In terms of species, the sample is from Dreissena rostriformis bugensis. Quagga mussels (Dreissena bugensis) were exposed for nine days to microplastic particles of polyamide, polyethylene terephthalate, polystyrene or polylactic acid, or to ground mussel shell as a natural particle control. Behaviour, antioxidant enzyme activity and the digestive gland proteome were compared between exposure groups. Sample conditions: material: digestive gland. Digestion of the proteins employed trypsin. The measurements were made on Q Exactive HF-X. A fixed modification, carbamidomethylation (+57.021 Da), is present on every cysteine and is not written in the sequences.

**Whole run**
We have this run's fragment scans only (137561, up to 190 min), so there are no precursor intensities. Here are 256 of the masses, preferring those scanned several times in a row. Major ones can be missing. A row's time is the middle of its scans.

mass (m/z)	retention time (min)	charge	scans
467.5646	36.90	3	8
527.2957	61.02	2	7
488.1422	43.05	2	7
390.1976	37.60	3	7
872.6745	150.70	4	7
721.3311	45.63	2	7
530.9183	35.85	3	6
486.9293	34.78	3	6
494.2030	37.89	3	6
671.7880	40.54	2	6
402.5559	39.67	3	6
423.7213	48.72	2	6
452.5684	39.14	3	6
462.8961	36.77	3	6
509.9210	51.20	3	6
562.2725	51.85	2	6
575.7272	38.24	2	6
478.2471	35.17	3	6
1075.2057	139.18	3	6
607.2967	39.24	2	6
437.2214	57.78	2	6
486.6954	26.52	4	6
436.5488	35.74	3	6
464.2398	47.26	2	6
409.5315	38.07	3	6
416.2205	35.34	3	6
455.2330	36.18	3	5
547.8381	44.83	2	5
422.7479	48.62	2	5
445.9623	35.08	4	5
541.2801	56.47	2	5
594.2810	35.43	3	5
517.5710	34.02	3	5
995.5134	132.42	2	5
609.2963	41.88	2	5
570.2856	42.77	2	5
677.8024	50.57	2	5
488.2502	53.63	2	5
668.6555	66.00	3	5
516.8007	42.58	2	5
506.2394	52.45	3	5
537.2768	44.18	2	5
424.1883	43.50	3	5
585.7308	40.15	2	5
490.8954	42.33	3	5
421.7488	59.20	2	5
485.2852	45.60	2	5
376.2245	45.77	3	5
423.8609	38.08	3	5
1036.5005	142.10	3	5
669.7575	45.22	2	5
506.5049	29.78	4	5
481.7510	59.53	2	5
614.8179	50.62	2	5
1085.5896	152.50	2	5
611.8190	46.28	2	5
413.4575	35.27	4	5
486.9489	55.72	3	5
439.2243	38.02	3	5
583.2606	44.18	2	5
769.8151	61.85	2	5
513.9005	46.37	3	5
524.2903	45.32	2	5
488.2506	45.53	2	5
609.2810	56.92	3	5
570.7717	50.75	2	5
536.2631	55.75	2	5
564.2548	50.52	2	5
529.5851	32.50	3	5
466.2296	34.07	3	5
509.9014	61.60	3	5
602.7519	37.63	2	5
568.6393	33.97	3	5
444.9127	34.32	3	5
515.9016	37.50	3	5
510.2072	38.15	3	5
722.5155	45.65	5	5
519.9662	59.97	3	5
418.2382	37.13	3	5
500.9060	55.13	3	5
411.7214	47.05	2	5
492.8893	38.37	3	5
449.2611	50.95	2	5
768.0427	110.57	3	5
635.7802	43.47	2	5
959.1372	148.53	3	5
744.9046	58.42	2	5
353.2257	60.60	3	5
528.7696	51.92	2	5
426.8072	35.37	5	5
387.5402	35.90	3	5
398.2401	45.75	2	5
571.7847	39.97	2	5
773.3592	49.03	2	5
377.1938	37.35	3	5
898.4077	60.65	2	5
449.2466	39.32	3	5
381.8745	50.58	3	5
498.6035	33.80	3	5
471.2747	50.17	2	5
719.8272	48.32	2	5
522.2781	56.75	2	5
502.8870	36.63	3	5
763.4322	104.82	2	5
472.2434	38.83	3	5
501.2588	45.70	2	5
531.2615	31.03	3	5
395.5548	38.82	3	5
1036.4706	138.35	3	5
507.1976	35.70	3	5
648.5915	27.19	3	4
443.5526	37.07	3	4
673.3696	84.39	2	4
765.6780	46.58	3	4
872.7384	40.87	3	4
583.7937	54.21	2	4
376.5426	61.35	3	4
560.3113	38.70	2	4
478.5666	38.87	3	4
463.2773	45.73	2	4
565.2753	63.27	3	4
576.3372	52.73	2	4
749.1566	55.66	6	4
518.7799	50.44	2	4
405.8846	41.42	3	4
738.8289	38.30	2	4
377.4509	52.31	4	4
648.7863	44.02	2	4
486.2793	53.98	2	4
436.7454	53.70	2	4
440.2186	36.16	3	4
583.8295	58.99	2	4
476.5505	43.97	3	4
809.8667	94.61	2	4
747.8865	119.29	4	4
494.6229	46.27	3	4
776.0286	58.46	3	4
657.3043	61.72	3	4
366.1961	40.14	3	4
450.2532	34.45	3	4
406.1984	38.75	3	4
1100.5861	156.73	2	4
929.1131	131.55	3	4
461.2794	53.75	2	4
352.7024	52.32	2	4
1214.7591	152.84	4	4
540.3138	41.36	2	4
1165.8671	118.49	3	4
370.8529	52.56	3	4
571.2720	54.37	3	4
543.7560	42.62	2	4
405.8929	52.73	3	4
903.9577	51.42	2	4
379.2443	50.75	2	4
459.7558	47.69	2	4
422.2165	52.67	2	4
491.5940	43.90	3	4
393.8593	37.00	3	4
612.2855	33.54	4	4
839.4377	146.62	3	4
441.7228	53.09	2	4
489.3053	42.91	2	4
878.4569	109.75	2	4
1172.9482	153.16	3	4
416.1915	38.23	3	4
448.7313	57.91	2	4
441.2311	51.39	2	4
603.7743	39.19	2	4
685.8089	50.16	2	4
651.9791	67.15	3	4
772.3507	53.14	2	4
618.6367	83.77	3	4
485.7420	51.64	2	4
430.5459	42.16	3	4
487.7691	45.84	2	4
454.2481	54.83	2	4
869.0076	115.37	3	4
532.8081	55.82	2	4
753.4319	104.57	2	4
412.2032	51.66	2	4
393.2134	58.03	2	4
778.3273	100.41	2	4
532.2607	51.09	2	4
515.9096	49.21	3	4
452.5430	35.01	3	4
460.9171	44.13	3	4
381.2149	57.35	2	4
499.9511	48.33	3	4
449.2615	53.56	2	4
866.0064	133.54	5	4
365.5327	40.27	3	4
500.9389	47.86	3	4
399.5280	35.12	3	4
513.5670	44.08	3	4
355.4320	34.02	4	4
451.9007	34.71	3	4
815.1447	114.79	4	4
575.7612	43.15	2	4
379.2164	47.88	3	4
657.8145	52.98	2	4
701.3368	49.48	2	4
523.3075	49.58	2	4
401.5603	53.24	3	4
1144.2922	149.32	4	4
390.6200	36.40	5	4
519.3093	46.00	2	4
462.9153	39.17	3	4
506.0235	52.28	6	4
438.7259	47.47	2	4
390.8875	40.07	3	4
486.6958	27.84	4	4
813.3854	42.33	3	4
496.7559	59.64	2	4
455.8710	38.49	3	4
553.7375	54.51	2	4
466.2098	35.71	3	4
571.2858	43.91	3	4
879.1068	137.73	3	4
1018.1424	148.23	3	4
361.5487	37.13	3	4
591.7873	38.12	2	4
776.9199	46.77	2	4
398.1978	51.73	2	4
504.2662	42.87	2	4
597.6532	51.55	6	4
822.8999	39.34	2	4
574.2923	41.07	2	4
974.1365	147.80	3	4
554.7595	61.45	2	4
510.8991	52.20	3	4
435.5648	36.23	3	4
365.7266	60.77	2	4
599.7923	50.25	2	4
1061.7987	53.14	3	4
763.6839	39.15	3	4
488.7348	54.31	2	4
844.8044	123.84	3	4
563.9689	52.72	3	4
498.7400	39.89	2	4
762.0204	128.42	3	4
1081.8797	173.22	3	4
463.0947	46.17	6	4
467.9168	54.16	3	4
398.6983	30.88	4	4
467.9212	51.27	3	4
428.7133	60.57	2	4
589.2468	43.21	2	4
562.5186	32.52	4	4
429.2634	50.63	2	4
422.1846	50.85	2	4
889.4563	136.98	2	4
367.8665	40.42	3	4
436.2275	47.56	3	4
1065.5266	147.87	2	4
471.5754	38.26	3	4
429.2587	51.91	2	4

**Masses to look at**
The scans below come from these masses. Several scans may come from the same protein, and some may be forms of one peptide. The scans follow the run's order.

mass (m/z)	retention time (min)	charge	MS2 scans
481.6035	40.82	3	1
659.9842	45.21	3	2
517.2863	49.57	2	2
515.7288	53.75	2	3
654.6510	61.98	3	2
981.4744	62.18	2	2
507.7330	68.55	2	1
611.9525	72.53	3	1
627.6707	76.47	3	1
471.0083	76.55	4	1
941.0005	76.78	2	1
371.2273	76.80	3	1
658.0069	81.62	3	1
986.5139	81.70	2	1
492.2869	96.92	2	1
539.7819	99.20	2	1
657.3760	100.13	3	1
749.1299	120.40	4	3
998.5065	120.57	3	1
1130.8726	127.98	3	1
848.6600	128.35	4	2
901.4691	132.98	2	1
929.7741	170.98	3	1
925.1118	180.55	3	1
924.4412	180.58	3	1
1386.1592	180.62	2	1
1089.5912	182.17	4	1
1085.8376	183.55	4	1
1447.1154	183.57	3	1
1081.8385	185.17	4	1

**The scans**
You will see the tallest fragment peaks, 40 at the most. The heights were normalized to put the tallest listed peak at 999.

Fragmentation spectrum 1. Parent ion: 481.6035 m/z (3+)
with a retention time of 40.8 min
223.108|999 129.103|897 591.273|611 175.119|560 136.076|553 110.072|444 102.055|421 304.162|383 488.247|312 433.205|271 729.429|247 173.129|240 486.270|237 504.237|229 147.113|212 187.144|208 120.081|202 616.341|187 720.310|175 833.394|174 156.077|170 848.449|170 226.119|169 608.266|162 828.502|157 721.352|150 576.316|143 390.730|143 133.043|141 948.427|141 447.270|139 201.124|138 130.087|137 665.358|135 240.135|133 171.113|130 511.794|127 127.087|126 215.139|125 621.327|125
Peaks accounted for: 175.119: y1+ +R | 304.162: y2+ +E | 488.247: y4+ +PS | 616.341: y5+ +K | 729.429: y6+ +L | 828.502: y7+ +V | 665.358: y12++ | 215.139: b2+ +IT | 187.144: a2+ | 102.055: Imm-E
Best hit: ITGNTQVLKPSER
Match probability: 0.99

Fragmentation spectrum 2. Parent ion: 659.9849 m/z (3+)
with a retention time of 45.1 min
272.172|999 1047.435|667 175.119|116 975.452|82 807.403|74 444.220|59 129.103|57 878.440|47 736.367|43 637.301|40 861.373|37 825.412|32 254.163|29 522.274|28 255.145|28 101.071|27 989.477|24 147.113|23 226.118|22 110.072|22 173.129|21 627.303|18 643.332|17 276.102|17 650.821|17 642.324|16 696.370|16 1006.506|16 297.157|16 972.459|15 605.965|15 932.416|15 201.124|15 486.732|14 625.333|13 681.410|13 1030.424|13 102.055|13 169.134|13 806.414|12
Peaks accounted for: 147.113: y1+ +K | 522.274: y4+ +SCK | 637.301: y5+ +D | 736.367: y6+ +V | 807.403: y7+ +A | 878.440: y8+ +A | 1006.506: y9+ +Q | 625.333: b6+ | 696.370: b7+ +A | 825.412: b8+ +E | 972.459: b9+ +M(ox) | 129.103: y1-H2O+ | 989.477: y9-NH3+ | 169.134: a2+ | 101.071: Imm-Q | 102.055: Imm-E
Best hit: VPQATQAEM(ox)QAAVDSCKK
Match probability: 0.90

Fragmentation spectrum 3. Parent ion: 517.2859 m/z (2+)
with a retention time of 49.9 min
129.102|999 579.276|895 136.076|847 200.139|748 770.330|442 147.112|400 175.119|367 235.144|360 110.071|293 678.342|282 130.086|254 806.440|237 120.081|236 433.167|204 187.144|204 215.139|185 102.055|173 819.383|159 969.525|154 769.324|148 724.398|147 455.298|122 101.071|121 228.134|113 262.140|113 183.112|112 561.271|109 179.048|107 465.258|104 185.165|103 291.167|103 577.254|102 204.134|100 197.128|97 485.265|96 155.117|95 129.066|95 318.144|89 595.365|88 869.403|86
Peaks accounted for: 147.112: y1+ +K | 262.140: y2+ +D | 579.276: y5+ +PGY | 678.342: y6+ +V | 806.440: y7+ +K | 228.134: b2+ +NI | 455.298: b4+ +KV | 129.102: y1-H2O+ | 130.086: y1-NH3+ | 561.271: y5-H2O+ | 200.139: a2+ | 197.128: int. VP | 318.144: int. PGY | 136.076: Imm-Y
Best hit: NIKVPGYDK
Match probability: 0.99

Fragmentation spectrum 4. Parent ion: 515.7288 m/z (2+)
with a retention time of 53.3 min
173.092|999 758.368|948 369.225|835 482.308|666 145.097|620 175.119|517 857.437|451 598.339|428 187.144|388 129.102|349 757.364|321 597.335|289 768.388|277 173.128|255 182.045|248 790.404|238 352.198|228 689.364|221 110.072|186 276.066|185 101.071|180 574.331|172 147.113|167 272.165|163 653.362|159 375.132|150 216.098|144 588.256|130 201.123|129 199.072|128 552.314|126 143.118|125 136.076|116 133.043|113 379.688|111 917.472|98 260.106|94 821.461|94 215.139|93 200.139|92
Peaks accounted for: 175.119: y1+ +R | 552.314: y4+ +YTI | 653.362: y5+ +T | 768.388: y6+ +D | 199.072: b2-CH4SO+ | 136.076: Imm-Y
Best hit: DM(ox)DTYTIR
Match probability: 0.90
Likely co-fragmented peptide: TAVCDIPPR (2+, m/z 514.76): 173.092: b2+ | 369.225: y3+ | 482.308: y4+ | 597.335: y5+ | 757.364: y6+

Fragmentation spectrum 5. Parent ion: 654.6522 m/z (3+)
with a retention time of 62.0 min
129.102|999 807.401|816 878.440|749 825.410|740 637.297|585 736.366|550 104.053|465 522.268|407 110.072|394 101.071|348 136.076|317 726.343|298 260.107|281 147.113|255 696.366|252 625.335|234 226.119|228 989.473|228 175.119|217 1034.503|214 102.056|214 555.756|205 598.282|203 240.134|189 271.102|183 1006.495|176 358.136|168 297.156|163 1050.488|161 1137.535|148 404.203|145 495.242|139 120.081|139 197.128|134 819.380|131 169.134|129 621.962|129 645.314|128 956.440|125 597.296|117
Relative to scan 2, the neutral mass is about 16.00 Da lighter. Shared peaks include that scan's b8+, y1+, y4+, y5+, y6+, y7+, y8+ and y9+. Moved by the same mass: scan 2's b9+ to 956.440.
Peaks accounted for: 147.113: y1+ +K | 522.268: y4+ +SCK | 637.297: y5+ +D | 736.366: y6+ +V | 807.401: y7+ +A | 404.203: y7++ | 878.440: y8+ +A | 1006.495: y9+ +Q | 1137.535: y10+ +M | 819.380: y15++ | 197.128: b2+ +VP | 625.335: b6+ | 696.366: b7+ +A | 825.410: b8+ +E | 956.440: b9+ +M | 129.102: y1-H2O+ | 989.473: y9-NH3+ | 495.242: y9-NH3++ | 169.134: a2+ | 226.119: int. PQ | 260.107: int. MQ | 297.156: int. PQA | 597.296: int. PQATQA | 101.071: Imm-Q | 102.056: Imm-E | 104.053: Imm-M
Best hit: VPQATQAEMQAAVDSCKK
Match probability: 0.99

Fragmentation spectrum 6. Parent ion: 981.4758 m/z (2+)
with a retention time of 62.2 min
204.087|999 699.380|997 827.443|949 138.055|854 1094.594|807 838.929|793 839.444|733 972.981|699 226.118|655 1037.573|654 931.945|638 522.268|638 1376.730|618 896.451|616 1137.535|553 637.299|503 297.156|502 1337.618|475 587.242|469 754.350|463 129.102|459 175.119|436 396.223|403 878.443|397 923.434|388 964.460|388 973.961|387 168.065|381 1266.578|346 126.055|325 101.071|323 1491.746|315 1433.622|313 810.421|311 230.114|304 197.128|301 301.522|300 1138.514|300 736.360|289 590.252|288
Same neutral mass as scan 5, in a different charge state and at about the same time. The peaks in common include that scan's b2+, y4+, y5+, y6+, y8+ and y10+.
Peaks accounted for: 522.268: y4+ | 637.299: y5+ +D | 736.360: y6+ +V | 878.443: y8+ +AA | 1137.535: y10+ +MQ | 1266.578: y11+ +E | 1337.618: y12+ +A | 931.945: y17++ | 197.128: b2+ +VP | 396.223: b4+ +QA | 129.102: y1-H2O+ | 923.434: y17-NH3++ | 1138.514: b11-NH3+ | 297.156: int. PQA | 101.071: Imm-Q
Best hit: VPQATQAEMQAAVDSCKK
Match probability: 0.99

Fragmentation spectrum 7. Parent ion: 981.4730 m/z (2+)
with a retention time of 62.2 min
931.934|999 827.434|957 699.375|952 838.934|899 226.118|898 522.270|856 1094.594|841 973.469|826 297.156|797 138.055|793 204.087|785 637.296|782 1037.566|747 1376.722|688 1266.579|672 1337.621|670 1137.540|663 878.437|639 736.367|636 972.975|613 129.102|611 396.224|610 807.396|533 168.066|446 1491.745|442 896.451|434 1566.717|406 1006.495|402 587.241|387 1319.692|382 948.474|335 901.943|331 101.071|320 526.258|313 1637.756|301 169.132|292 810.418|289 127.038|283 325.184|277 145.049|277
The same neutral mass as scan 5, at another charge and at about the same time. The peaks in common include scan 5's y4+, y5+, y6+, y7+, y8+, y9+ and y10+.
Peaks accounted for: 522.270: y4+ | 637.296: y5+ +D | 736.367: y6+ +V | 807.396: y7+ +A | 878.437: y8+ +A | 1006.495: y9+ +Q | 1137.540: y10+ +M | 1266.579: y11+ +E | 1337.621: y12+ +A | 1566.717: y14+ +TQ | 1637.756: y15+ +A | 931.934: y17++ +PQ | 325.184: b3+ +VPQ | 396.224: b4+ +A | 129.102: y1-H2O+ | 169.132: a2+ | 297.156: int. PQA | 526.258: int. PQATQ | 101.071: Imm-Q
Best hit: VPQATQAEMQAAVDSCKK
Match probability: 0.99

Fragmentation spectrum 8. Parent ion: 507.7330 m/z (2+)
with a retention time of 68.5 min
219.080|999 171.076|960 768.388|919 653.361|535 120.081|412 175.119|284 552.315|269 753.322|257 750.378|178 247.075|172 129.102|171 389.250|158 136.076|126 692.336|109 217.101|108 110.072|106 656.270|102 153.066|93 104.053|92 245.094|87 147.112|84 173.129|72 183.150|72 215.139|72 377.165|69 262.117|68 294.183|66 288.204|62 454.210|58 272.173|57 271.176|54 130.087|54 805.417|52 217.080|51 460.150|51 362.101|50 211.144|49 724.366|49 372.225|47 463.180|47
Relative to scan 4, this peptide measures about 15.99 Da lighter. Shared peaks include that scan's y1+, y4+, y5+ and y6+.
Peaks accounted for: 175.119: y1+ +R | 288.204: y2+ +I | 389.250: y3+ +T | 552.315: y4+ +Y | 653.361: y5+ +T | 768.388: y6+ +D | 247.075: b2+ +DM | 362.101: b3+ +D | 271.176: y2-NH3+ | 372.225: y3-NH3+ | 750.378: y6-H2O+ | 219.080: a2+ | 215.139: int. TI | 217.080: int. DT | 104.053: Imm-M | 136.076: Imm-Y
Best hit: DMDTYTIR
Match probability: 0.99

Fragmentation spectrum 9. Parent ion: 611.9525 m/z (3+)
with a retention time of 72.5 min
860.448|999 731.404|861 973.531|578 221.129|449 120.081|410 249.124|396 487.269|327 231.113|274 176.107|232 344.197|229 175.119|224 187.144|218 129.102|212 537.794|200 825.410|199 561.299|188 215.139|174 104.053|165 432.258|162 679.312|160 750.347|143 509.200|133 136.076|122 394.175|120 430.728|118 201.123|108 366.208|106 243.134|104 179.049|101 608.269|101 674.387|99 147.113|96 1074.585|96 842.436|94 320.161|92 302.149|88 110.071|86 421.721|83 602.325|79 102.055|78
Relative to scan 7, the neutral mass is about 128.10 Da lighter. Shifted by that mass: scan 7's y4+ to 394.175 (y3+ here), y5+ to 509.200 (y4+ here), y6+ to 608.269 (y5+ here), y7+ to 679.312 (y6+ here), y8+ to 750.347 (y7+ here).
Peaks accounted for: 147.113: y1+ +K | 394.175: y3+ +SC | 509.200: y4+ +D | 608.269: y5+ +V | 679.312: y6+ +A | 750.347: y7+ +A | 825.410: b8+ | 129.102: y1-H2O+ | 102.055: Imm-E | 104.053: Imm-M
Best hit: VPQATQAEMQAAVDSCK
Match probability: 0.90
Likely co-fragmented peptide: FTIEGLEKER (2+, m/z 611.32): 175.119: y1+ | 249.124: b2+ | 432.258: y3+ | 561.299: y4+ | 674.387: y5+ | 731.404: y6+ | 860.448: y7+ | 973.531: y8+ | 1074.585: y9+

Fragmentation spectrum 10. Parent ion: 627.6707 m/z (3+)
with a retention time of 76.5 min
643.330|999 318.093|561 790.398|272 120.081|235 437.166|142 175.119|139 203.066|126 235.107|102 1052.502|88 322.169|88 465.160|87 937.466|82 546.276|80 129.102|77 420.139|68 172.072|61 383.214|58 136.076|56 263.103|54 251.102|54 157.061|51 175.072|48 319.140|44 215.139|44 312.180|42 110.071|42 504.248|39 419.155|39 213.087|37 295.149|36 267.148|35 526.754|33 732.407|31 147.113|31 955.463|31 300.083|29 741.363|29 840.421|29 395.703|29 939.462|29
Peaks accounted for: 147.113: y1+ +K | 504.248: y4+ +PEM | 732.407: y13++ | 172.072: b2+ +GN | 319.140: b3+ +F | 129.102: y1-H2O+ | 110.071: Imm-H | 120.081: Imm-F
Best hit: GNFVGPTILHNVKPEMK
Match probability: 0.90
Likely co-fragmented peptide: SDDFFPYAHR (2+, m/z 627.78): 175.119: y1+ | 203.066: b2+ | 312.180: y2+ | 318.093: b3+ | 383.214: y3+ | 465.160: b4+ | 546.276: y4+ | 643.330: y5+ | 790.398: y6+ | 937.466: y7+

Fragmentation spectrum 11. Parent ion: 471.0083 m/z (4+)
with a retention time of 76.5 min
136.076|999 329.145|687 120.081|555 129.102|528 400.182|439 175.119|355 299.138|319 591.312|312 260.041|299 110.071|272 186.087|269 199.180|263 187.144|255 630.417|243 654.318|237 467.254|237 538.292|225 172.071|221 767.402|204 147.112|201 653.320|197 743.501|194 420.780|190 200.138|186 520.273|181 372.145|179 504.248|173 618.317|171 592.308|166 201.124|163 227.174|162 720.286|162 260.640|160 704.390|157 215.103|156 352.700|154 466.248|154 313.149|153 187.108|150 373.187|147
Same neutral mass as scan 10, at another charge and at about the same time. Shared peaks include that scan's b2+, y1+ and y4+.
Peaks accounted for: 147.112: y1+ +K | 504.248: y4+ +PEM | 172.071: b2+ +GN | 129.102: y1-H2O+ | 110.071: Imm-H | 120.081: Imm-F
Best hit: GNFVGPTILHNVKPEMK
Match probability: 0.60

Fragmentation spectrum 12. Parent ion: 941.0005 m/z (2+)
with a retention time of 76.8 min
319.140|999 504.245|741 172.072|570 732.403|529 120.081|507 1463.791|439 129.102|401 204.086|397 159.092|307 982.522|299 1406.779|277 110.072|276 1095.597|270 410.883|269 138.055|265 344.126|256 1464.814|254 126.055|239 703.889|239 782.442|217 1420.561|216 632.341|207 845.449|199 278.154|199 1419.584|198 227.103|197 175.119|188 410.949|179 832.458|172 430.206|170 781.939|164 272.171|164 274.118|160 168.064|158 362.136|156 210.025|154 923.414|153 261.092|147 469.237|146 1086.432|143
Same neutral mass as scan 10, at another charge and at about the same time. Recurring here: scan 10's b2+, b3+, y4+ and y13++.
Peaks accounted for: 278.154: y2+ +MK | 504.245: y4+ +PE | 632.341: y5+ +K | 845.449: y7+ +NV | 982.522: y8+ +H | 1095.597: y9+ +L | 1406.779: y12+ +PTI | 703.889: y12++ | 1463.791: y13+ +G | 732.403: y13++ | 781.939: y14++ +V | 172.072: b2+ +GN | 319.140: b3+ +F | 129.102: y1-H2O+ | 227.103: int. PE | 110.072: Imm-H | 120.081: Imm-F | 782.442: y14++ 13C
Best hit: GNFVGPTILHNVKPEMK
Match probability: 0.90

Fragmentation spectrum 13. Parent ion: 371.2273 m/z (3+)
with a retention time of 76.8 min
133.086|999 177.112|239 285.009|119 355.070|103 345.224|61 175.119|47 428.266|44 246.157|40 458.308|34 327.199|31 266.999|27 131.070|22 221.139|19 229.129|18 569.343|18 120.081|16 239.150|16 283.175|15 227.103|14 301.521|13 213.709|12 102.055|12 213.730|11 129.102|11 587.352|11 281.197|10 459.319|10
Peaks accounted for: 175.119: y1+ +R | 246.157: y2+ +A | 345.224: y3+ +V | 458.308: y4+ +L | 587.352: y5+ +E | 428.266: b3+ +KWI | 229.129: y2-NH3+ | 569.343: y5-H2O+ | 102.055: Imm-E
Best hit: KWIPELVAR
Match probability: 0.90

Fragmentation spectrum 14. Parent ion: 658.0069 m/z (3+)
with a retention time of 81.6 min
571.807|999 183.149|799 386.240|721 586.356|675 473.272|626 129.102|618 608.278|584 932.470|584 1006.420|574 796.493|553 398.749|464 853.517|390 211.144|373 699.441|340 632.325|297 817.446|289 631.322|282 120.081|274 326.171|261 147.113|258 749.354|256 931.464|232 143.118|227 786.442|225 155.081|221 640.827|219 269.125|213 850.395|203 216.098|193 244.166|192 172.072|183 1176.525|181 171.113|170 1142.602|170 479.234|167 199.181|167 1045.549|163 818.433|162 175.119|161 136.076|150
Peaks accounted for: 147.113: y1+ +K | 386.240: y4+ +PAA | 473.272: y5+ +S | 586.356: y6+ +I | 699.441: y7+ +L | 796.493: y8+ +P | 398.749: y8++ | 853.517: y9+ +G | 479.234: b5+ | 608.278: b6+ +E | 1006.420: b10+ | 1176.525: b12+ +LG | 129.102: y1-H2O+ | 143.118: int. LG-CO | 155.081: int. GP | 171.113: int. LG | 183.149: int. PL-CO | 211.144: int. PL
Best hit: VNAGHEPDADLGPLISPAAK
Match probability: 0.98

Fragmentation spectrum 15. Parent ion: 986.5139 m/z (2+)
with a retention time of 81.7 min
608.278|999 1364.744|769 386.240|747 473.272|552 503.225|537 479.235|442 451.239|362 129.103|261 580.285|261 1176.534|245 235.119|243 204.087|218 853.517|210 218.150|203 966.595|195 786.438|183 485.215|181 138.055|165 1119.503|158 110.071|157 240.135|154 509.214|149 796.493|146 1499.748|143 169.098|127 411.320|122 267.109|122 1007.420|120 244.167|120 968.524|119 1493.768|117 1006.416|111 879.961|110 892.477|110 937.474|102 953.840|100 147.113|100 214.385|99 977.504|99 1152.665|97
The same neutral mass as scan 14, in a different charge state and at about the same time. Recurring here: that scan's b6+, b10+, b12+, y1+, y4+, y5+, y8+ and y9+.
Peaks accounted for: 147.113: y1+ +K | 218.150: y2+ +A | 386.240: y4+ +PA | 473.272: y5+ +S | 796.493: y8+ +PLI | 853.517: y9+ +G | 966.595: y10+ +L | 1152.665: y12+ +AD | 1364.744: y14+ +PD | 1493.768: y15+ +E | 879.961: y18++ +AGH | 479.235: b5+ | 608.278: b6+ +E | 1006.416: b10+ | 1119.503: b11+ +L | 1176.534: b12+ +G | 1499.748: b15+ +PLI | 129.103: y1-H2O+ | 451.239: a5+ | 580.285: a6+ | 977.504: parent-H2O++ | 169.098: int. PA | 240.135: int. PAA | 267.109: int. HE | 110.071: Imm-H | 1007.420: b10+ 13C
Best hit: VNAGHEPDADLGPLISPAAK
Match probability: 0.99

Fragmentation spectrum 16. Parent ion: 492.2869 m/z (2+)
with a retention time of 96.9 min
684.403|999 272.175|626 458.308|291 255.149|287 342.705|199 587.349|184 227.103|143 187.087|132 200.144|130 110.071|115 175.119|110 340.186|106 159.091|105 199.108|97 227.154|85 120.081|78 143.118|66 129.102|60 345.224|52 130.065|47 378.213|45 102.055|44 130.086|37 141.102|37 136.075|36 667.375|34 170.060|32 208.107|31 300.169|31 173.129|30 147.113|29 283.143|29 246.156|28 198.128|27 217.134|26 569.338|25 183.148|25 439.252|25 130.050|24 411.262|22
Compared with scan 13, the neutral mass is about 128.10 Da lighter. Recurring here: scan 13's y1+, y2+, y3+, y4+ and y5+. Shifted by that mass: that scan's b3+ to 300.169 (b2+ here).
Peaks accounted for: 175.119: y1+ +R | 246.156: y2+ +A | 345.224: y3+ +V | 458.308: y4+ +L | 587.349: y5+ +E | 684.403: y6+ +P | 342.705: y6++ | 300.169: b2+ +WI | 569.338: y5-H2O+ | 667.375: y6-NH3+ | 272.175: a2+ | 199.108: int. PE-CO | 227.103: int. PE | 340.186: int. IPE | 439.252: int. PELV | 102.055: Imm-E | 159.091: Imm-W
Best hit: WIPELVAR
Match probability: 0.99

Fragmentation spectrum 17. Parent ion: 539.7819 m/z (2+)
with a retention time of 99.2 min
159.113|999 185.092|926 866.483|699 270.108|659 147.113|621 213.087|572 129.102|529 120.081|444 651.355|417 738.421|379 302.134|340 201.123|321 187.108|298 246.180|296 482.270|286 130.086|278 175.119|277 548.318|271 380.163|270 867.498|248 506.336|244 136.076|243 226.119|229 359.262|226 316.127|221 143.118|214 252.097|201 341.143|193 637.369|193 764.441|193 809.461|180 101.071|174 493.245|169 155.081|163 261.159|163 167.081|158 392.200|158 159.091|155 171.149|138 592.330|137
Peaks accounted for: 147.113: y1+ +K | 246.180: y2+ +V | 359.262: y3+ +L | 506.336: y4+ +F | 637.369: y5+ +M | 738.421: y6+ +T | 809.461: y7+ +A | 866.483: y8+ +G | 482.270: y9++ +P | 213.087: b2+ +DP | 270.108: b3+ +G | 341.143: b4+ +A | 129.102: y1-H2O+ | 130.086: y1-NH3+ | 252.097: b3-H2O+ | 185.092: a2+ | 155.081: int. PG | 226.119: int. PGA | 261.159: int. FL | 380.163: int. TMF | 392.200: int. MFL | 493.245: int. TMFL | 120.081: Imm-F
Best hit: DPGATMFLVK
Match probability: 0.99

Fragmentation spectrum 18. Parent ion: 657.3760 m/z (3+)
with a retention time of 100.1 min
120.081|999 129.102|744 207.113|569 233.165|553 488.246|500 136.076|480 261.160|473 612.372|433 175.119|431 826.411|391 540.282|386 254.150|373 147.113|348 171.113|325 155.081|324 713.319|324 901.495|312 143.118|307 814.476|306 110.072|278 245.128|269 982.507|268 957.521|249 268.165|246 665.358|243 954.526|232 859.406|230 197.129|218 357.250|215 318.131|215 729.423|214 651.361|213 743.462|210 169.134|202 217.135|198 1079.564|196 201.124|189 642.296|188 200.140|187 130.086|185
Against scan 1, this peptide measures about 527.32 Da heavier. Shared peaks include that scan's y1+, y4+, y6+ and y12++.
Peaks accounted for: 175.119: y1+ +R | 488.246: y4+ +PSE | 729.423: y6+ +LK | 665.358: y12++ | 245.128: b2+ +FP | 217.135: a2+ | 268.165: int. PVA | 120.081: Imm-F
Best hit: FPVALITGNTQVLKPSER
Match probability: 0.80

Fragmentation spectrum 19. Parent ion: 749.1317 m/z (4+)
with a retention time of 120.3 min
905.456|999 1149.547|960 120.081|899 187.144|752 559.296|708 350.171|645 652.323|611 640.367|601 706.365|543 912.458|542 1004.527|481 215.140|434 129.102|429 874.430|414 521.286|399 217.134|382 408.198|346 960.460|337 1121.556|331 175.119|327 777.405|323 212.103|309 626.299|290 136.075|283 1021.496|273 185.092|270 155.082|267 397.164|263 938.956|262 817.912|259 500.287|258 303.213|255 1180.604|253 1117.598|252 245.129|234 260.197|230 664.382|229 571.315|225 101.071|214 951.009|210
Peaks accounted for: 175.119: y1+ +R | 559.296: y6+ | 706.365: y7+ +F | 777.405: y8+ +A | 905.456: y10+ +GA | 1004.527: y11+ +V | 1117.598: y12+ +L | 408.198: b4+ | 521.286: b5+ +I | 652.323: b6+ +M | 817.912: b15++ | 938.956: b17++ +NQ | 626.299: b17+++ | 187.144: int. TL-CO | 215.140: int. TL | 101.071: Imm-Q | 120.081: Imm-F
Best hit: NHGVIMPDANKENTLNQLVGAAFGAAGQR
Match probability: 0.90

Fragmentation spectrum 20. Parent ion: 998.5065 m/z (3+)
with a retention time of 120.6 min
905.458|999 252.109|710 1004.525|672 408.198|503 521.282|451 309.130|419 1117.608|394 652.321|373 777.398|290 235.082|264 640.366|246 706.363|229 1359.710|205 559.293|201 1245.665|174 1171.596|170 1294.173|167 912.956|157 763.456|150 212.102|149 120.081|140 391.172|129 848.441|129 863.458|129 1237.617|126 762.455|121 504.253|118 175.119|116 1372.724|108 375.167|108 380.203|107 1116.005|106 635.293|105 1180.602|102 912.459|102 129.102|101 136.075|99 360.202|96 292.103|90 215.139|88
The same neutral mass as scan 19, in a different charge state and at about the same time. Recurring here: that scan's b6+, y1+, y6+, y7+, y8+, y10+, y11+ and y12+.
Peaks accounted for: 175.119: y1+ +R | 360.202: y3+ +GQ | 559.293: y6+ +GAA | 706.363: y7+ +F | 777.398: y8+ +A | 848.441: y9+ +A | 905.458: y10+ +G | 1004.525: y11+ +V | 1117.608: y12+ +L | 1245.665: y13+ +Q | 1359.710: y14+ +N | 1171.596: y23++ | 252.109: b2+ +NH | 309.130: b3+ +G | 408.198: b4+ +V | 521.282: b5+ +I | 652.321: b6+ +M | 235.082: b2-NH3+ | 292.103: b3-NH3+ | 391.172: b4-NH3+ | 504.253: b5-NH3+ | 635.293: b6-NH3+ | 1237.617: b24-H2O++ | 380.203: a4+ | 215.139: int. TL | 120.081: Imm-F
Best hit: NHGVIMPDANKENTLNQLVGAAFGAAGQR
Match probability: 0.99

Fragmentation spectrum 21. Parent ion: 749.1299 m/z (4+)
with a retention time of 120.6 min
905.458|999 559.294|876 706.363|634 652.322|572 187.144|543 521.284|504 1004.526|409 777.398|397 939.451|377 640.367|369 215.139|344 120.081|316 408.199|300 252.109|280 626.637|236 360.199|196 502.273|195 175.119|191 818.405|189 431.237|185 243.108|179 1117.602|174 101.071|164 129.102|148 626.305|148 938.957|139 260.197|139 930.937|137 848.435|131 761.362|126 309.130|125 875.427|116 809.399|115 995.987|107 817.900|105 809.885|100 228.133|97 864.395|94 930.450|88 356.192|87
Same neutral mass as scan 20, in a different charge state and at about the same time. Shared peaks include that scan's y3+, y6+, y7+, y8+, y9+, y10+, y11+ and y12+.
Peaks accounted for: 175.119: y1+ +R | 360.199: y3+ +GQ | 431.237: y4+ +A | 502.273: y5+ +A | 559.294: y6+ +G | 706.363: y7+ +F | 777.398: y8+ +A | 848.435: y9+ +A | 905.458: y10+ +G | 1004.526: y11+ +V | 1117.602: y12+ +L | 252.109: b2+ +NH | 309.130: b3+ +G | 408.199: b4+ +V | 521.284: b5+ +I | 652.322: b6+ +M | 864.395: b8+ +PD | 761.362: b14++ | 817.900: b15++ +L | 938.957: b17++ +NQ | 626.305: b17+++ | 187.144: int. TL-CO | 215.139: int. TL | 228.133: int. LN | 243.108: int. NQ | 356.192: int. LNQ | 101.071: Imm-Q | 120.081: Imm-F | 626.637: b17+++ 13C | 818.405: b15++ 13C
Best hit: NHGVIMPDANKENTLNQLVGAAFGAAGQR
Match probability: 0.99

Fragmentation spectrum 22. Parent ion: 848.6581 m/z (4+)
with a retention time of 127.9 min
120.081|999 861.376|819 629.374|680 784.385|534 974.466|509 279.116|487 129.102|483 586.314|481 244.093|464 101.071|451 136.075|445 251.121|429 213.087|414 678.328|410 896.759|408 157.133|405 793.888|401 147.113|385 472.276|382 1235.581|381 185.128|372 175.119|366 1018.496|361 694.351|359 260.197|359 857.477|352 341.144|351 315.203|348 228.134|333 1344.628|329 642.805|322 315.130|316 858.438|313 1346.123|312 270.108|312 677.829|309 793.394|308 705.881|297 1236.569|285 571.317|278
Peaks accounted for: 147.113: y1+ +K | 260.197: y2+ +I | 472.276: y4+ +PD | 586.314: y5+ +N | 861.376: y7+ +CD | 974.466: y8+ +I | 1235.581: y10+ +NF | 1018.496: y18++ | 1344.628: y25++ | 896.759: y25+++ | 185.128: b2+ +LA | 129.102: y1-H2O+ | 694.351: y12-H2O++ | 858.438: b18-H2O++ | 157.133: a2+ | 213.087: int. PD | 228.134: int. GAV | 244.093: int. QD | 270.108: int. PDG | 315.130: int. AQD | 341.144: int. PDGA | 101.071: Imm-Q | 120.081: Imm-F
Best hit: LAQDAGFPDGAVNVIHGAHDAVNFICDNPDIK isolated at M+1
Match probability: 0.80
Alternatives: LAQDAGFPDGAVN(deam)VIHGAHDAVNFICDNPDIK [0.05]
Deamidation and a 13C precursor both add about 1 Da.

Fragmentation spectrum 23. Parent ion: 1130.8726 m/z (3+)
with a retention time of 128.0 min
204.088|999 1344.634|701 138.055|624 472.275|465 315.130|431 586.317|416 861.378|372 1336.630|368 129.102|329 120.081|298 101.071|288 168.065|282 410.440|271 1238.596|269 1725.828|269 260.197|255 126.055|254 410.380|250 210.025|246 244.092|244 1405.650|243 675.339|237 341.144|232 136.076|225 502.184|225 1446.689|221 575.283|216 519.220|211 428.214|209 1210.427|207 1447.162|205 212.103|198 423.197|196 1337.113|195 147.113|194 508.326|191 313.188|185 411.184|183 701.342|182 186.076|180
Peaks accounted for: 147.113: y1+ +K | 260.197: y2+ +I | 472.275: y4+ +PD | 586.317: y5+ +N | 701.342: y6+ +D | 861.378: y7+ +C | 1238.596: y23++ | 1344.634: y25++ +PD | 1446.689: y27++ +GF | 313.188: b3+ +LAQ | 428.214: b4+ +D | 129.102: y1-H2O+ | 411.184: b4-NH3+ | 1336.630: b26-H2O++ | 1337.113: b26-NH3++ | 244.092: int. DAG | 315.130: int. AQD | 341.144: int. PDGA | 423.197: int. HDAV | 101.071: Imm-Q | 120.081: Imm-F
Best hit: LAQDAGFPDGAVNVIHGAHDAVNFICDNPDIK
Match probability: 0.90

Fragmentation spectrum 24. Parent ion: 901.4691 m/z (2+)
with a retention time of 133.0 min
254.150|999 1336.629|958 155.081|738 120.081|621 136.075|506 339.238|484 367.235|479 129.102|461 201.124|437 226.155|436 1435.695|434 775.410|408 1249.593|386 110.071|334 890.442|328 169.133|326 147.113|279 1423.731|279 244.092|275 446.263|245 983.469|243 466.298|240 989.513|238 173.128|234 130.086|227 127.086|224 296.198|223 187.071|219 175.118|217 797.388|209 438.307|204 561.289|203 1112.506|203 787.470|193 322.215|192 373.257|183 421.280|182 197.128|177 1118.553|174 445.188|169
Peaks accounted for: 147.113: y1+ +K | 446.263: y4+ +DAI | 561.289: y5+ +D | 775.410: y7+ +TL | 890.442: y8+ +D | 989.513: y9+ +V | 1118.553: y10+ +E | 1249.593: y11+ +M | 1336.629: y12+ +S | 1435.695: y13+ +V | 155.081: b2+ +GP | 254.150: b3+ +V | 367.235: b4+ +L | 466.298: b5+ +V | 129.102: y1-H2O+ | 130.086: y1-NH3+ | 127.086: a2+ | 226.155: a3+ | 339.238: a4+ | 438.307: a5+ | 169.133: int. PV-CO | 187.071: int. DA | 197.128: int. PV
Best hit: GPVLVSMEVDTLDDAIK
Match probability: 0.99

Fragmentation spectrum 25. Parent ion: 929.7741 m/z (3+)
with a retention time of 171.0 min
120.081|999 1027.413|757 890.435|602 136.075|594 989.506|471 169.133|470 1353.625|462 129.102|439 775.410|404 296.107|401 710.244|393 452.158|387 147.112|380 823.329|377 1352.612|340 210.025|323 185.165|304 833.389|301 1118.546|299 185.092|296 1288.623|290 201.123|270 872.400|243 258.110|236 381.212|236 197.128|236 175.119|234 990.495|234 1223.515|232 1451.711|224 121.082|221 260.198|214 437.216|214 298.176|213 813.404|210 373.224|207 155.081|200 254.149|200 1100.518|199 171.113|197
Relative to scan 24, the neutral mass is about 985.38 Da heavier. The peaks in common include that scan's y1+, y7+, y8+, y9+ and y10+.
Peaks accounted for: 147.112: y1+ +K | 260.198: y2+ +I | 775.410: y7+ | 890.435: y8+ +D | 989.506: y9+ +V | 1118.546: y10+ +E | 1352.612: y12+ +SM(ox) | 1451.711: y13+ +V | 452.158: b3+ +CYQ | 710.244: b5+ +EE | 823.329: b6+ +I | 1027.413: b8+ +FG | 129.102: y1-H2O+ | 437.216: y8-NH3++ | 1288.623: y12-CH4SO+ | 296.107: a2+ | 155.081: int. GP | 169.133: int. PV-CO | 197.128: int. PV | 254.149: int. GPV | 258.110: int. QE | 120.081: Imm-F | 136.075: Imm-Y | 1353.625: y12+ 13C
Best hit: CYQEEIFGPVLVSM(ox)EVDTLDDAIK
Match probability: 0.99

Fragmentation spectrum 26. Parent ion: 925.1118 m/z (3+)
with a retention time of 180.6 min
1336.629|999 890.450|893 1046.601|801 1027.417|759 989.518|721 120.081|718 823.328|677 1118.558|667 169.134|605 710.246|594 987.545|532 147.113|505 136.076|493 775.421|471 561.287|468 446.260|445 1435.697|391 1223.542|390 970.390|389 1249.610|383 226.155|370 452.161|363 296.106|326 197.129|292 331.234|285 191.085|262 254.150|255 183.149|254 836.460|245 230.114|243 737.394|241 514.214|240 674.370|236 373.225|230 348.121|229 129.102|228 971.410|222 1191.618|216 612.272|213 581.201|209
Peaks accounted for: 147.113: y1+ +K | 331.234: y3+ +AI | 446.260: y4+ +D | 561.287: y5+ +D | 674.370: y6+ +L | 775.421: y7+ +T | 890.450: y8+ +D | 989.518: y9+ +V | 1118.558: y10+ +E | 1249.610: y11+ +M | 452.161: b3+ +CYQ | 581.201: b4+ +E | 710.246: b5+ +E | 823.328: b6+ +I | 970.390: b7+ +F | 1027.417: b8+ +G | 1223.542: b10+ +PV | 1336.629: b11+ +L | 1435.697: b12+ +V | 129.102: y1-H2O+ | 296.106: a2+ | 169.134: int. PV-CO | 197.129: int. PV | 254.150: int. GPV | 348.121: int. SME | 120.081: Imm-F | 136.076: Imm-Y
Best hit: CYQEEIFGPVLVSMEVDTLDDAIK isolated at M+2
Match probability: 0.99

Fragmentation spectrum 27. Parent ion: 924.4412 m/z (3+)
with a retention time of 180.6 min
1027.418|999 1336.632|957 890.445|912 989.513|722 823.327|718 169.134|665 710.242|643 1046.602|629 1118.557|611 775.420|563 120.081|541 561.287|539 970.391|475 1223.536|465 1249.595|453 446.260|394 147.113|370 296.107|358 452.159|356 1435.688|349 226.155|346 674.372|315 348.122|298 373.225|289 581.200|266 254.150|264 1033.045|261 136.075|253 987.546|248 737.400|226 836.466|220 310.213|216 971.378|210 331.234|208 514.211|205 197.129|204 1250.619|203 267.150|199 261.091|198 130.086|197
Relative to scan 25, the neutral mass is about 16.00 Da lighter. Recurring here: scan 25's b5+, b6+, b8+, y1+, y7+, y8+, y9+ and y10+.
Peaks accounted for: 147.113: y1+ +K | 331.234: y3+ +AI | 446.260: y4+ +D | 561.287: y5+ +D | 674.372: y6+ +L | 775.420: y7+ +T | 890.445: y8+ +D | 989.513: y9+ +V | 1118.557: y10+ +E | 1249.595: y11+ +M | 452.159: b3+ +CYQ | 581.200: b4+ +E | 710.242: b5+ +E | 823.327: b6+ +I | 970.391: b7+ +F | 1027.418: b8+ +G | 1223.536: b10+ +PV | 1336.632: b11+ +L | 1435.688: b12+ +V | 130.086: y1-NH3+ | 296.107: a2+ | 169.134: int. PV-CO | 197.129: int. PV | 254.150: int. GPV | 261.091: int. ME | 310.213: int. PVL | 348.122: int. SME | 120.081: Imm-F | 136.075: Imm-Y
Best hit: CYQEEIFGPVLVSMEVDTLDDAIK
Match probability: 0.99

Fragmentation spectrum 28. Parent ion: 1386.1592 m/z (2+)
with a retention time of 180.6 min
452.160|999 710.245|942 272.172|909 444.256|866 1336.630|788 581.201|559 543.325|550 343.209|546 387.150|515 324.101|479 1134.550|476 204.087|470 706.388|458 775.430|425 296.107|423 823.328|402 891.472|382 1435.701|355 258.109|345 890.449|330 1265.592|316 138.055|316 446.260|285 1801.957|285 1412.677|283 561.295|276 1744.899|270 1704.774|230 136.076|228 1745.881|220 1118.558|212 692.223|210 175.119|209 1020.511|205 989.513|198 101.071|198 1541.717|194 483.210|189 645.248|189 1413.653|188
Same neutral mass as scan 27, at another charge and at about the same time. Shared peaks include that scan's b11+, b12+, y4+, y5+, y7+, y8+, y9+ and y10+.
Peaks accounted for: 446.260: y4+ | 561.295: y5+ +D | 775.430: y7+ +TL | 890.449: y8+ +D | 989.513: y9+ +V | 1118.558: y10+ +E | 1744.899: y16+ | 324.101: b2+ +CY | 452.160: b3+ +Q | 581.201: b4+ +E | 710.245: b5+ +E | 823.328: b6+ +I | 1336.630: b11+ | 1435.701: b12+ +V | 296.107: a2+ | 258.109: int. QE | 387.150: int. QEE | 101.071: Imm-Q | 136.076: Imm-Y
Best hit: CYQEEIFGPVLVSMEVDTLDDAIK
Match probability: 0.99

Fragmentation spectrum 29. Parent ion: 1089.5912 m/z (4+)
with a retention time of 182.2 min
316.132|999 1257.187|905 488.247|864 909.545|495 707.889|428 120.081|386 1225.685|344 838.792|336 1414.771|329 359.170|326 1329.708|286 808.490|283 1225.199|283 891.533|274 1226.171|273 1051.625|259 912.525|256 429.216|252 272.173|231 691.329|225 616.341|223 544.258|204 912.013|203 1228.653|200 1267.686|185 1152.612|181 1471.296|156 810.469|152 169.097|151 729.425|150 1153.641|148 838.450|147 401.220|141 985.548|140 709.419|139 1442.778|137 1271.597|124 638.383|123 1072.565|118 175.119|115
Compared with scan 1, this peptide measures about 2912.55 Da heavier. The peaks in common include scan 1's y1+, y4+, y5+ and y6+.
Peaks accounted for: 175.119: y1+ +R | 488.247: y4+ +PSE | 616.341: y5+ +K | 729.425: y6+ +L | 1228.653: y11+ | 1329.708: y12+ +T | 1442.778: y13+ +I | 912.013: y17++ | 985.548: y18++ +F | 1257.187: y22++ | 838.450: y22+++ | 1471.296: y26++ | 638.383: b7+ | 808.490: b9+ +GI | 909.545: b10+ +T | 1153.641: b12+ +PF | 1267.686: b13+ +N | 1414.771: b14+ +F | 810.469: y7-H2O+ | 891.533: b10-H2O+ | 169.097: int. PA | 316.132: int. PAM(ox) | 359.170: int. PFN | 429.216: int. PAM(ox)I | 544.258: int. PLWM(ox) | 691.329: int. PLWM(ox)F | 120.081: Imm-F
Best hit: VPLGVTAGITPFNFPAM(ox)IPLWM(ox)FPVALITGNTQVLKPSER
Match probability: 0.90

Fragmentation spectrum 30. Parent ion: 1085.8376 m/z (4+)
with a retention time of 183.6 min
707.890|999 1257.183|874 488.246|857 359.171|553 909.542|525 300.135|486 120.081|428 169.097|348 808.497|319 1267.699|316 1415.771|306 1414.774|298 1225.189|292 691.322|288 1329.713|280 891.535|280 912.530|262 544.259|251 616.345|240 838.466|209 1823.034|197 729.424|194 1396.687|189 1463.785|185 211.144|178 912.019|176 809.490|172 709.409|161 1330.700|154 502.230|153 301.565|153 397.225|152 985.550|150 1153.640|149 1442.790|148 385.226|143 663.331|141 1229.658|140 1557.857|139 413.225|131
Peaks accounted for: 488.246: y4+ | 616.345: y5+ +K | 729.424: y6+ +L | 1329.713: y12+ | 1442.790: y13+ +I | 1823.034: y17+ | 912.019: y17++ | 985.550: y18++ +F | 1257.183: y22++ | 838.466: y22+++ | 808.497: b9+ | 909.542: b10+ +T | 1153.640: b12+ +PF | 1267.699: b13+ +N | 1414.774: b14+ +F | 1225.189: y22-CH4SO++ | 891.535: b10-H2O+ | 169.097: int. PA | 211.144: int. PL | 359.171: int. PFN | 397.225: int. PLW | 413.225: int. PAMI | 544.259: int. PLWM(ox) | 120.081: Imm-F | 1415.771: b14+ 13C
Best hit: VPLGVTAGITPFNFPAMIPLWM(ox)FPVALITGNTQVLKPSER isolated at M+1
Match probability: 0.65
Alternatives: VPLGVTAGITPFNFPAMIP(ox)LWMFPVALITGNTQVLKPSER isolated at M+1 [0.15]; VPLGVTAGITPFNFPAMIPLW(ox)MFPVALITGNTQVLKPSER isolated at M+1 [0.10]
Localization is not certain.

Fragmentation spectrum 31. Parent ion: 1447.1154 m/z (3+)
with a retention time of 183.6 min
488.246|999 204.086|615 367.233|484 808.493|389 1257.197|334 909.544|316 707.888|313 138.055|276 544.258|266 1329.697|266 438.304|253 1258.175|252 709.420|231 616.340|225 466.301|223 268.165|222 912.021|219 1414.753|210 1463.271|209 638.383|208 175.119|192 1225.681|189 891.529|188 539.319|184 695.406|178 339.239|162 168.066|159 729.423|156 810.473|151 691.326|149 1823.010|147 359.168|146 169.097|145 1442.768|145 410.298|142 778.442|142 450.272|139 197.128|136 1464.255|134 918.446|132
Relative to scan 29, the neutral mass is about 16.01 Da lighter. Shared peaks include that scan's y1+, y4+, y5+, y6+, y12+, y13+, y17++ and y22++. Shifted by that mass, divided by the ion's charge: that scan's y26++ to 1463.271.
Peaks accounted for: 175.119: y1+ +R | 488.246: y4+ +PSE | 616.340: y5+ +K | 729.423: y6+ +L | 1329.697: y12+ | 1442.768: y13+ +I | 778.442: y14++ +L | 1823.010: y17+ +PVA | 912.021: y17++ | 1257.197: y22++ | 1463.271: y26++ | 197.128: b2+ +VP | 367.233: b4+ +LG | 466.301: b5+ +V | 638.383: b7+ +TA | 695.406: b8+ +G | 808.493: b9+ +I | 909.544: b10+ +T | 1414.753: b14+ | 810.473: y7-H2O+ | 891.529: b10-H2O+ | 339.239: a4+ | 438.304: a5+ | 169.097: int. PA | 268.165: int. PLG | 359.168: int. PFN | 539.319: int. PLGVTA | 544.258: int. PLWM(ox) | 691.326: int. PLWM(ox)F
Best hit: VPLGVTAGITPFNFPAMIPLWM(ox)FPVALITGNTQVLKPSER
Match probability: 0.70
Alternatives: VPLGVTAGITPFNFPAM(ox)IPLWMFPVALITGNTQVLKPSER [0.15]
Localization is not certain.

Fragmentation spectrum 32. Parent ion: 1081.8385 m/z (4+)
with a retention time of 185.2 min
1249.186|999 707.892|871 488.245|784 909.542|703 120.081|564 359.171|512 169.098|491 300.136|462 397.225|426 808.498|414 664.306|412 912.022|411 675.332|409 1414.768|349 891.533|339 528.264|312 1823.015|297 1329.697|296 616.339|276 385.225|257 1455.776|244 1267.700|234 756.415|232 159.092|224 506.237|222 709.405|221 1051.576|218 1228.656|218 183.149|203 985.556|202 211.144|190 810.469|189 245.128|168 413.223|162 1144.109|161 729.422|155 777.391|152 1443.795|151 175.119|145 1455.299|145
Peaks accounted for: 175.119: y1+ +R | 488.245: y4+ +PSE | 616.339: y5+ +K | 729.422: y6+ +L | 1228.656: y11+ | 1329.697: y12+ +T | 1823.015: y17+ | 912.022: y17++ | 985.556: y18++ +F | 1144.109: y20++ +WM | 1249.186: y22++ +PL | 1455.299: y26++ | 808.498: b9+ | 909.542: b10+ +T | 1267.700: b13+ +PFN | 1414.768: b14+ +F | 810.469: y7-H2O+ | 891.533: b10-H2O+ | 169.098: int. PA | 183.149: int. PL-CO | 211.144: int. PL | 245.128: int. PF | 300.136: int. PAM | 359.171: int. PFN | 397.225: int. PLW | 413.223: int. PAMI | 506.237: int. PFNF | 528.264: int. PLWM | 675.332: int. PLWMF | 120.081: Imm-F | 159.092: Imm-W
Best hit: VPLGVTAGITPFNFPAMIPLWMFPVALITGNTQVLKPSER isolated at M+1
Match probability: 0.90

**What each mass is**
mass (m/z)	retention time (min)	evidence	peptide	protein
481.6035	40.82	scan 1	ITGNTQVLKPSER	methylmalonate-semialdehyde dehydrogenase (CoA acylating) (A0A9D4L5R8)
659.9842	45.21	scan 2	VPQATQAEM(ox)QAAVDSCKK	methylmalonate-semialdehyde dehydrogenase (CoA acylating) (A0A9D4L5R8)
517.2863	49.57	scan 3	NIKVPGYDK	methylmalonate-semialdehyde dehydrogenase (CoA acylating) (A0A9D4L5R8)
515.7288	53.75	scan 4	DM(ox)DTYTIR	methylmalonate-semialdehyde dehydrogenase (CoA acylating) (A0A9D4L5R8)
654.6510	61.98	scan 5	VPQATQAEMQAAVDSCKK	methylmalonate-semialdehyde dehydrogenase (CoA acylating) (A0A9D4L5R8)
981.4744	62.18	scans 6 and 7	VPQATQAEMQAAVDSCKK	methylmalonate-semialdehyde dehydrogenase (CoA acylating) (A0A9D4L5R8)
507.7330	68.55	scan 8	DMDTYTIR	methylmalonate-semialdehyde dehydrogenase (CoA acylating) (A0A9D4L5R8)
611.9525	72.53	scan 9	VPQATQAEMQAAVDSCK	methylmalonate-semialdehyde dehydrogenase (CoA acylating) (A0A9D4L5R8)
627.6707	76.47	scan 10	GNFVGPTILHNVKPEMK	methylmalonate-semialdehyde dehydrogenase (CoA acylating) (A0A9D4L5R8)
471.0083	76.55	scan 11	GNFVGPTILHNVKPEMK (uncertain)	methylmalonate-semialdehyde dehydrogenase (CoA acylating) (A0A9D4L5R8), if the peptide is right
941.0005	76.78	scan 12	GNFVGPTILHNVKPEMK	methylmalonate-semialdehyde dehydrogenase (CoA acylating) (A0A9D4L5R8)
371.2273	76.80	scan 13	KWIPELVAR	methylmalonate-semialdehyde dehydrogenase (CoA acylating) (A0A9D4L5R8)
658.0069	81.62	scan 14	VNAGHEPDADLGPLISPAAK	methylmalonate-semialdehyde dehydrogenase (CoA acylating) (A0A9D4L5R8)
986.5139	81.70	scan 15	VNAGHEPDADLGPLISPAAK	methylmalonate-semialdehyde dehydrogenase (CoA acylating) (A0A9D4L5R8)
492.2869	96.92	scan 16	WIPELVAR	methylmalonate-semialdehyde dehydrogenase (CoA acylating) (A0A9D4L5R8)
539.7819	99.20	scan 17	DPGATMFLVK	methylmalonate-semialdehyde dehydrogenase (CoA acylating) (A0A9D4L5R8)
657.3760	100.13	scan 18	FPVALITGNTQVLKPSER (uncertain)	methylmalonate-semialdehyde dehydrogenase (CoA acylating) (A0A9D4L5R8), if the peptide is right
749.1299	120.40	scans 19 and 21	NHGVIMPDANKENTLNQLVGAAFGAAGQR	methylmalonate-semialdehyde dehydrogenase (CoA acylating) (A0A9D4L5R8)
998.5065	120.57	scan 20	NHGVIMPDANKENTLNQLVGAAFGAAGQR	methylmalonate-semialdehyde dehydrogenase (CoA acylating) (A0A9D4L5R8)
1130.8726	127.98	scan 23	LAQDAGFPDGAVNVIHGAHDAVNFICDNPDIK	methylmalonate-semialdehyde dehydrogenase (CoA acylating) (A0A9D4L5R8)
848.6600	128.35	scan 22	LAQDAGFPDGAVNVIHGAHDAVNFICDNPDIK isolated at M+1 (uncertain)	methylmalonate-semialdehyde dehydrogenase (CoA acylating) (A0A9D4L5R8)
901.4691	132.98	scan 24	GPVLVSMEVDTLDDAIK	methylmalonate-semialdehyde dehydrogenase (CoA acylating) (A0A9D4L5R8)
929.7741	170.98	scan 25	CYQEEIFGPVLVSM(ox)EVDTLDDAIK	methylmalonate-semialdehyde dehydrogenase (CoA acylating) (A0A9D4L5R8)
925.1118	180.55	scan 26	CYQEEIFGPVLVSMEVDTLDDAIK isolated at M+2	methylmalonate-semialdehyde dehydrogenase (CoA acylating) (A0A9D4L5R8)
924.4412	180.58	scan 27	CYQEEIFGPVLVSMEVDTLDDAIK	methylmalonate-semialdehyde dehydrogenase (CoA acylating) (A0A9D4L5R8)
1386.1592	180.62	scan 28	CYQEEIFGPVLVSMEVDTLDDAIK	methylmalonate-semialdehyde dehydrogenase (CoA acylating) (A0A9D4L5R8)
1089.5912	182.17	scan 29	VPLGVTAGITPFNFPAM(ox)IPLWM(ox)FPVALITGNTQVLKPSER	methylmalonate-semialdehyde dehydrogenase (CoA acylating) (A0A9D4L5R8)
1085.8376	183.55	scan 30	VPLGVTAGITPFNFPAMIPLWM(ox)FPVALITGNTQVLKPSER isolated at M+1 (site uncertain)	methylmalonate-semialdehyde dehydrogenase (CoA acylating) (A0A9D4L5R8)
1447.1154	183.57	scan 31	VPLGVTAGITPFNFPAMIPLWM(ox)FPVALITGNTQVLKPSER (site uncertain)	methylmalonate-semialdehyde dehydrogenase (CoA acylating) (A0A9D4L5R8)
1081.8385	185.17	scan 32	VPLGVTAGITPFNFPAMIPLWMFPVALITGNTQVLKPSER isolated at M+1	methylmalonate-semialdehyde dehydrogenase (CoA acylating) (A0A9D4L5R8)

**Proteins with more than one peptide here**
- Scans 1, 2, 3, 4, 5, 6, 7, 8, 9, 10, 12, 13, 14, 15, 16, 17, 19, 20, 21, 22, 23, 24, 25, 26, 27, 28, 29, 30, 31 and 32: 15 peptides of methylmalonate-semialdehyde dehydrogenase (CoA acylating) (DPMN_094828, A0A9D4L5R8, Dreissena polymorpha). These scans cover residues 59-76, 154-243, 276-304, 319-327, 333-352 and 375-424 of its 522 residues. Scans 11 and 18 may belong here too.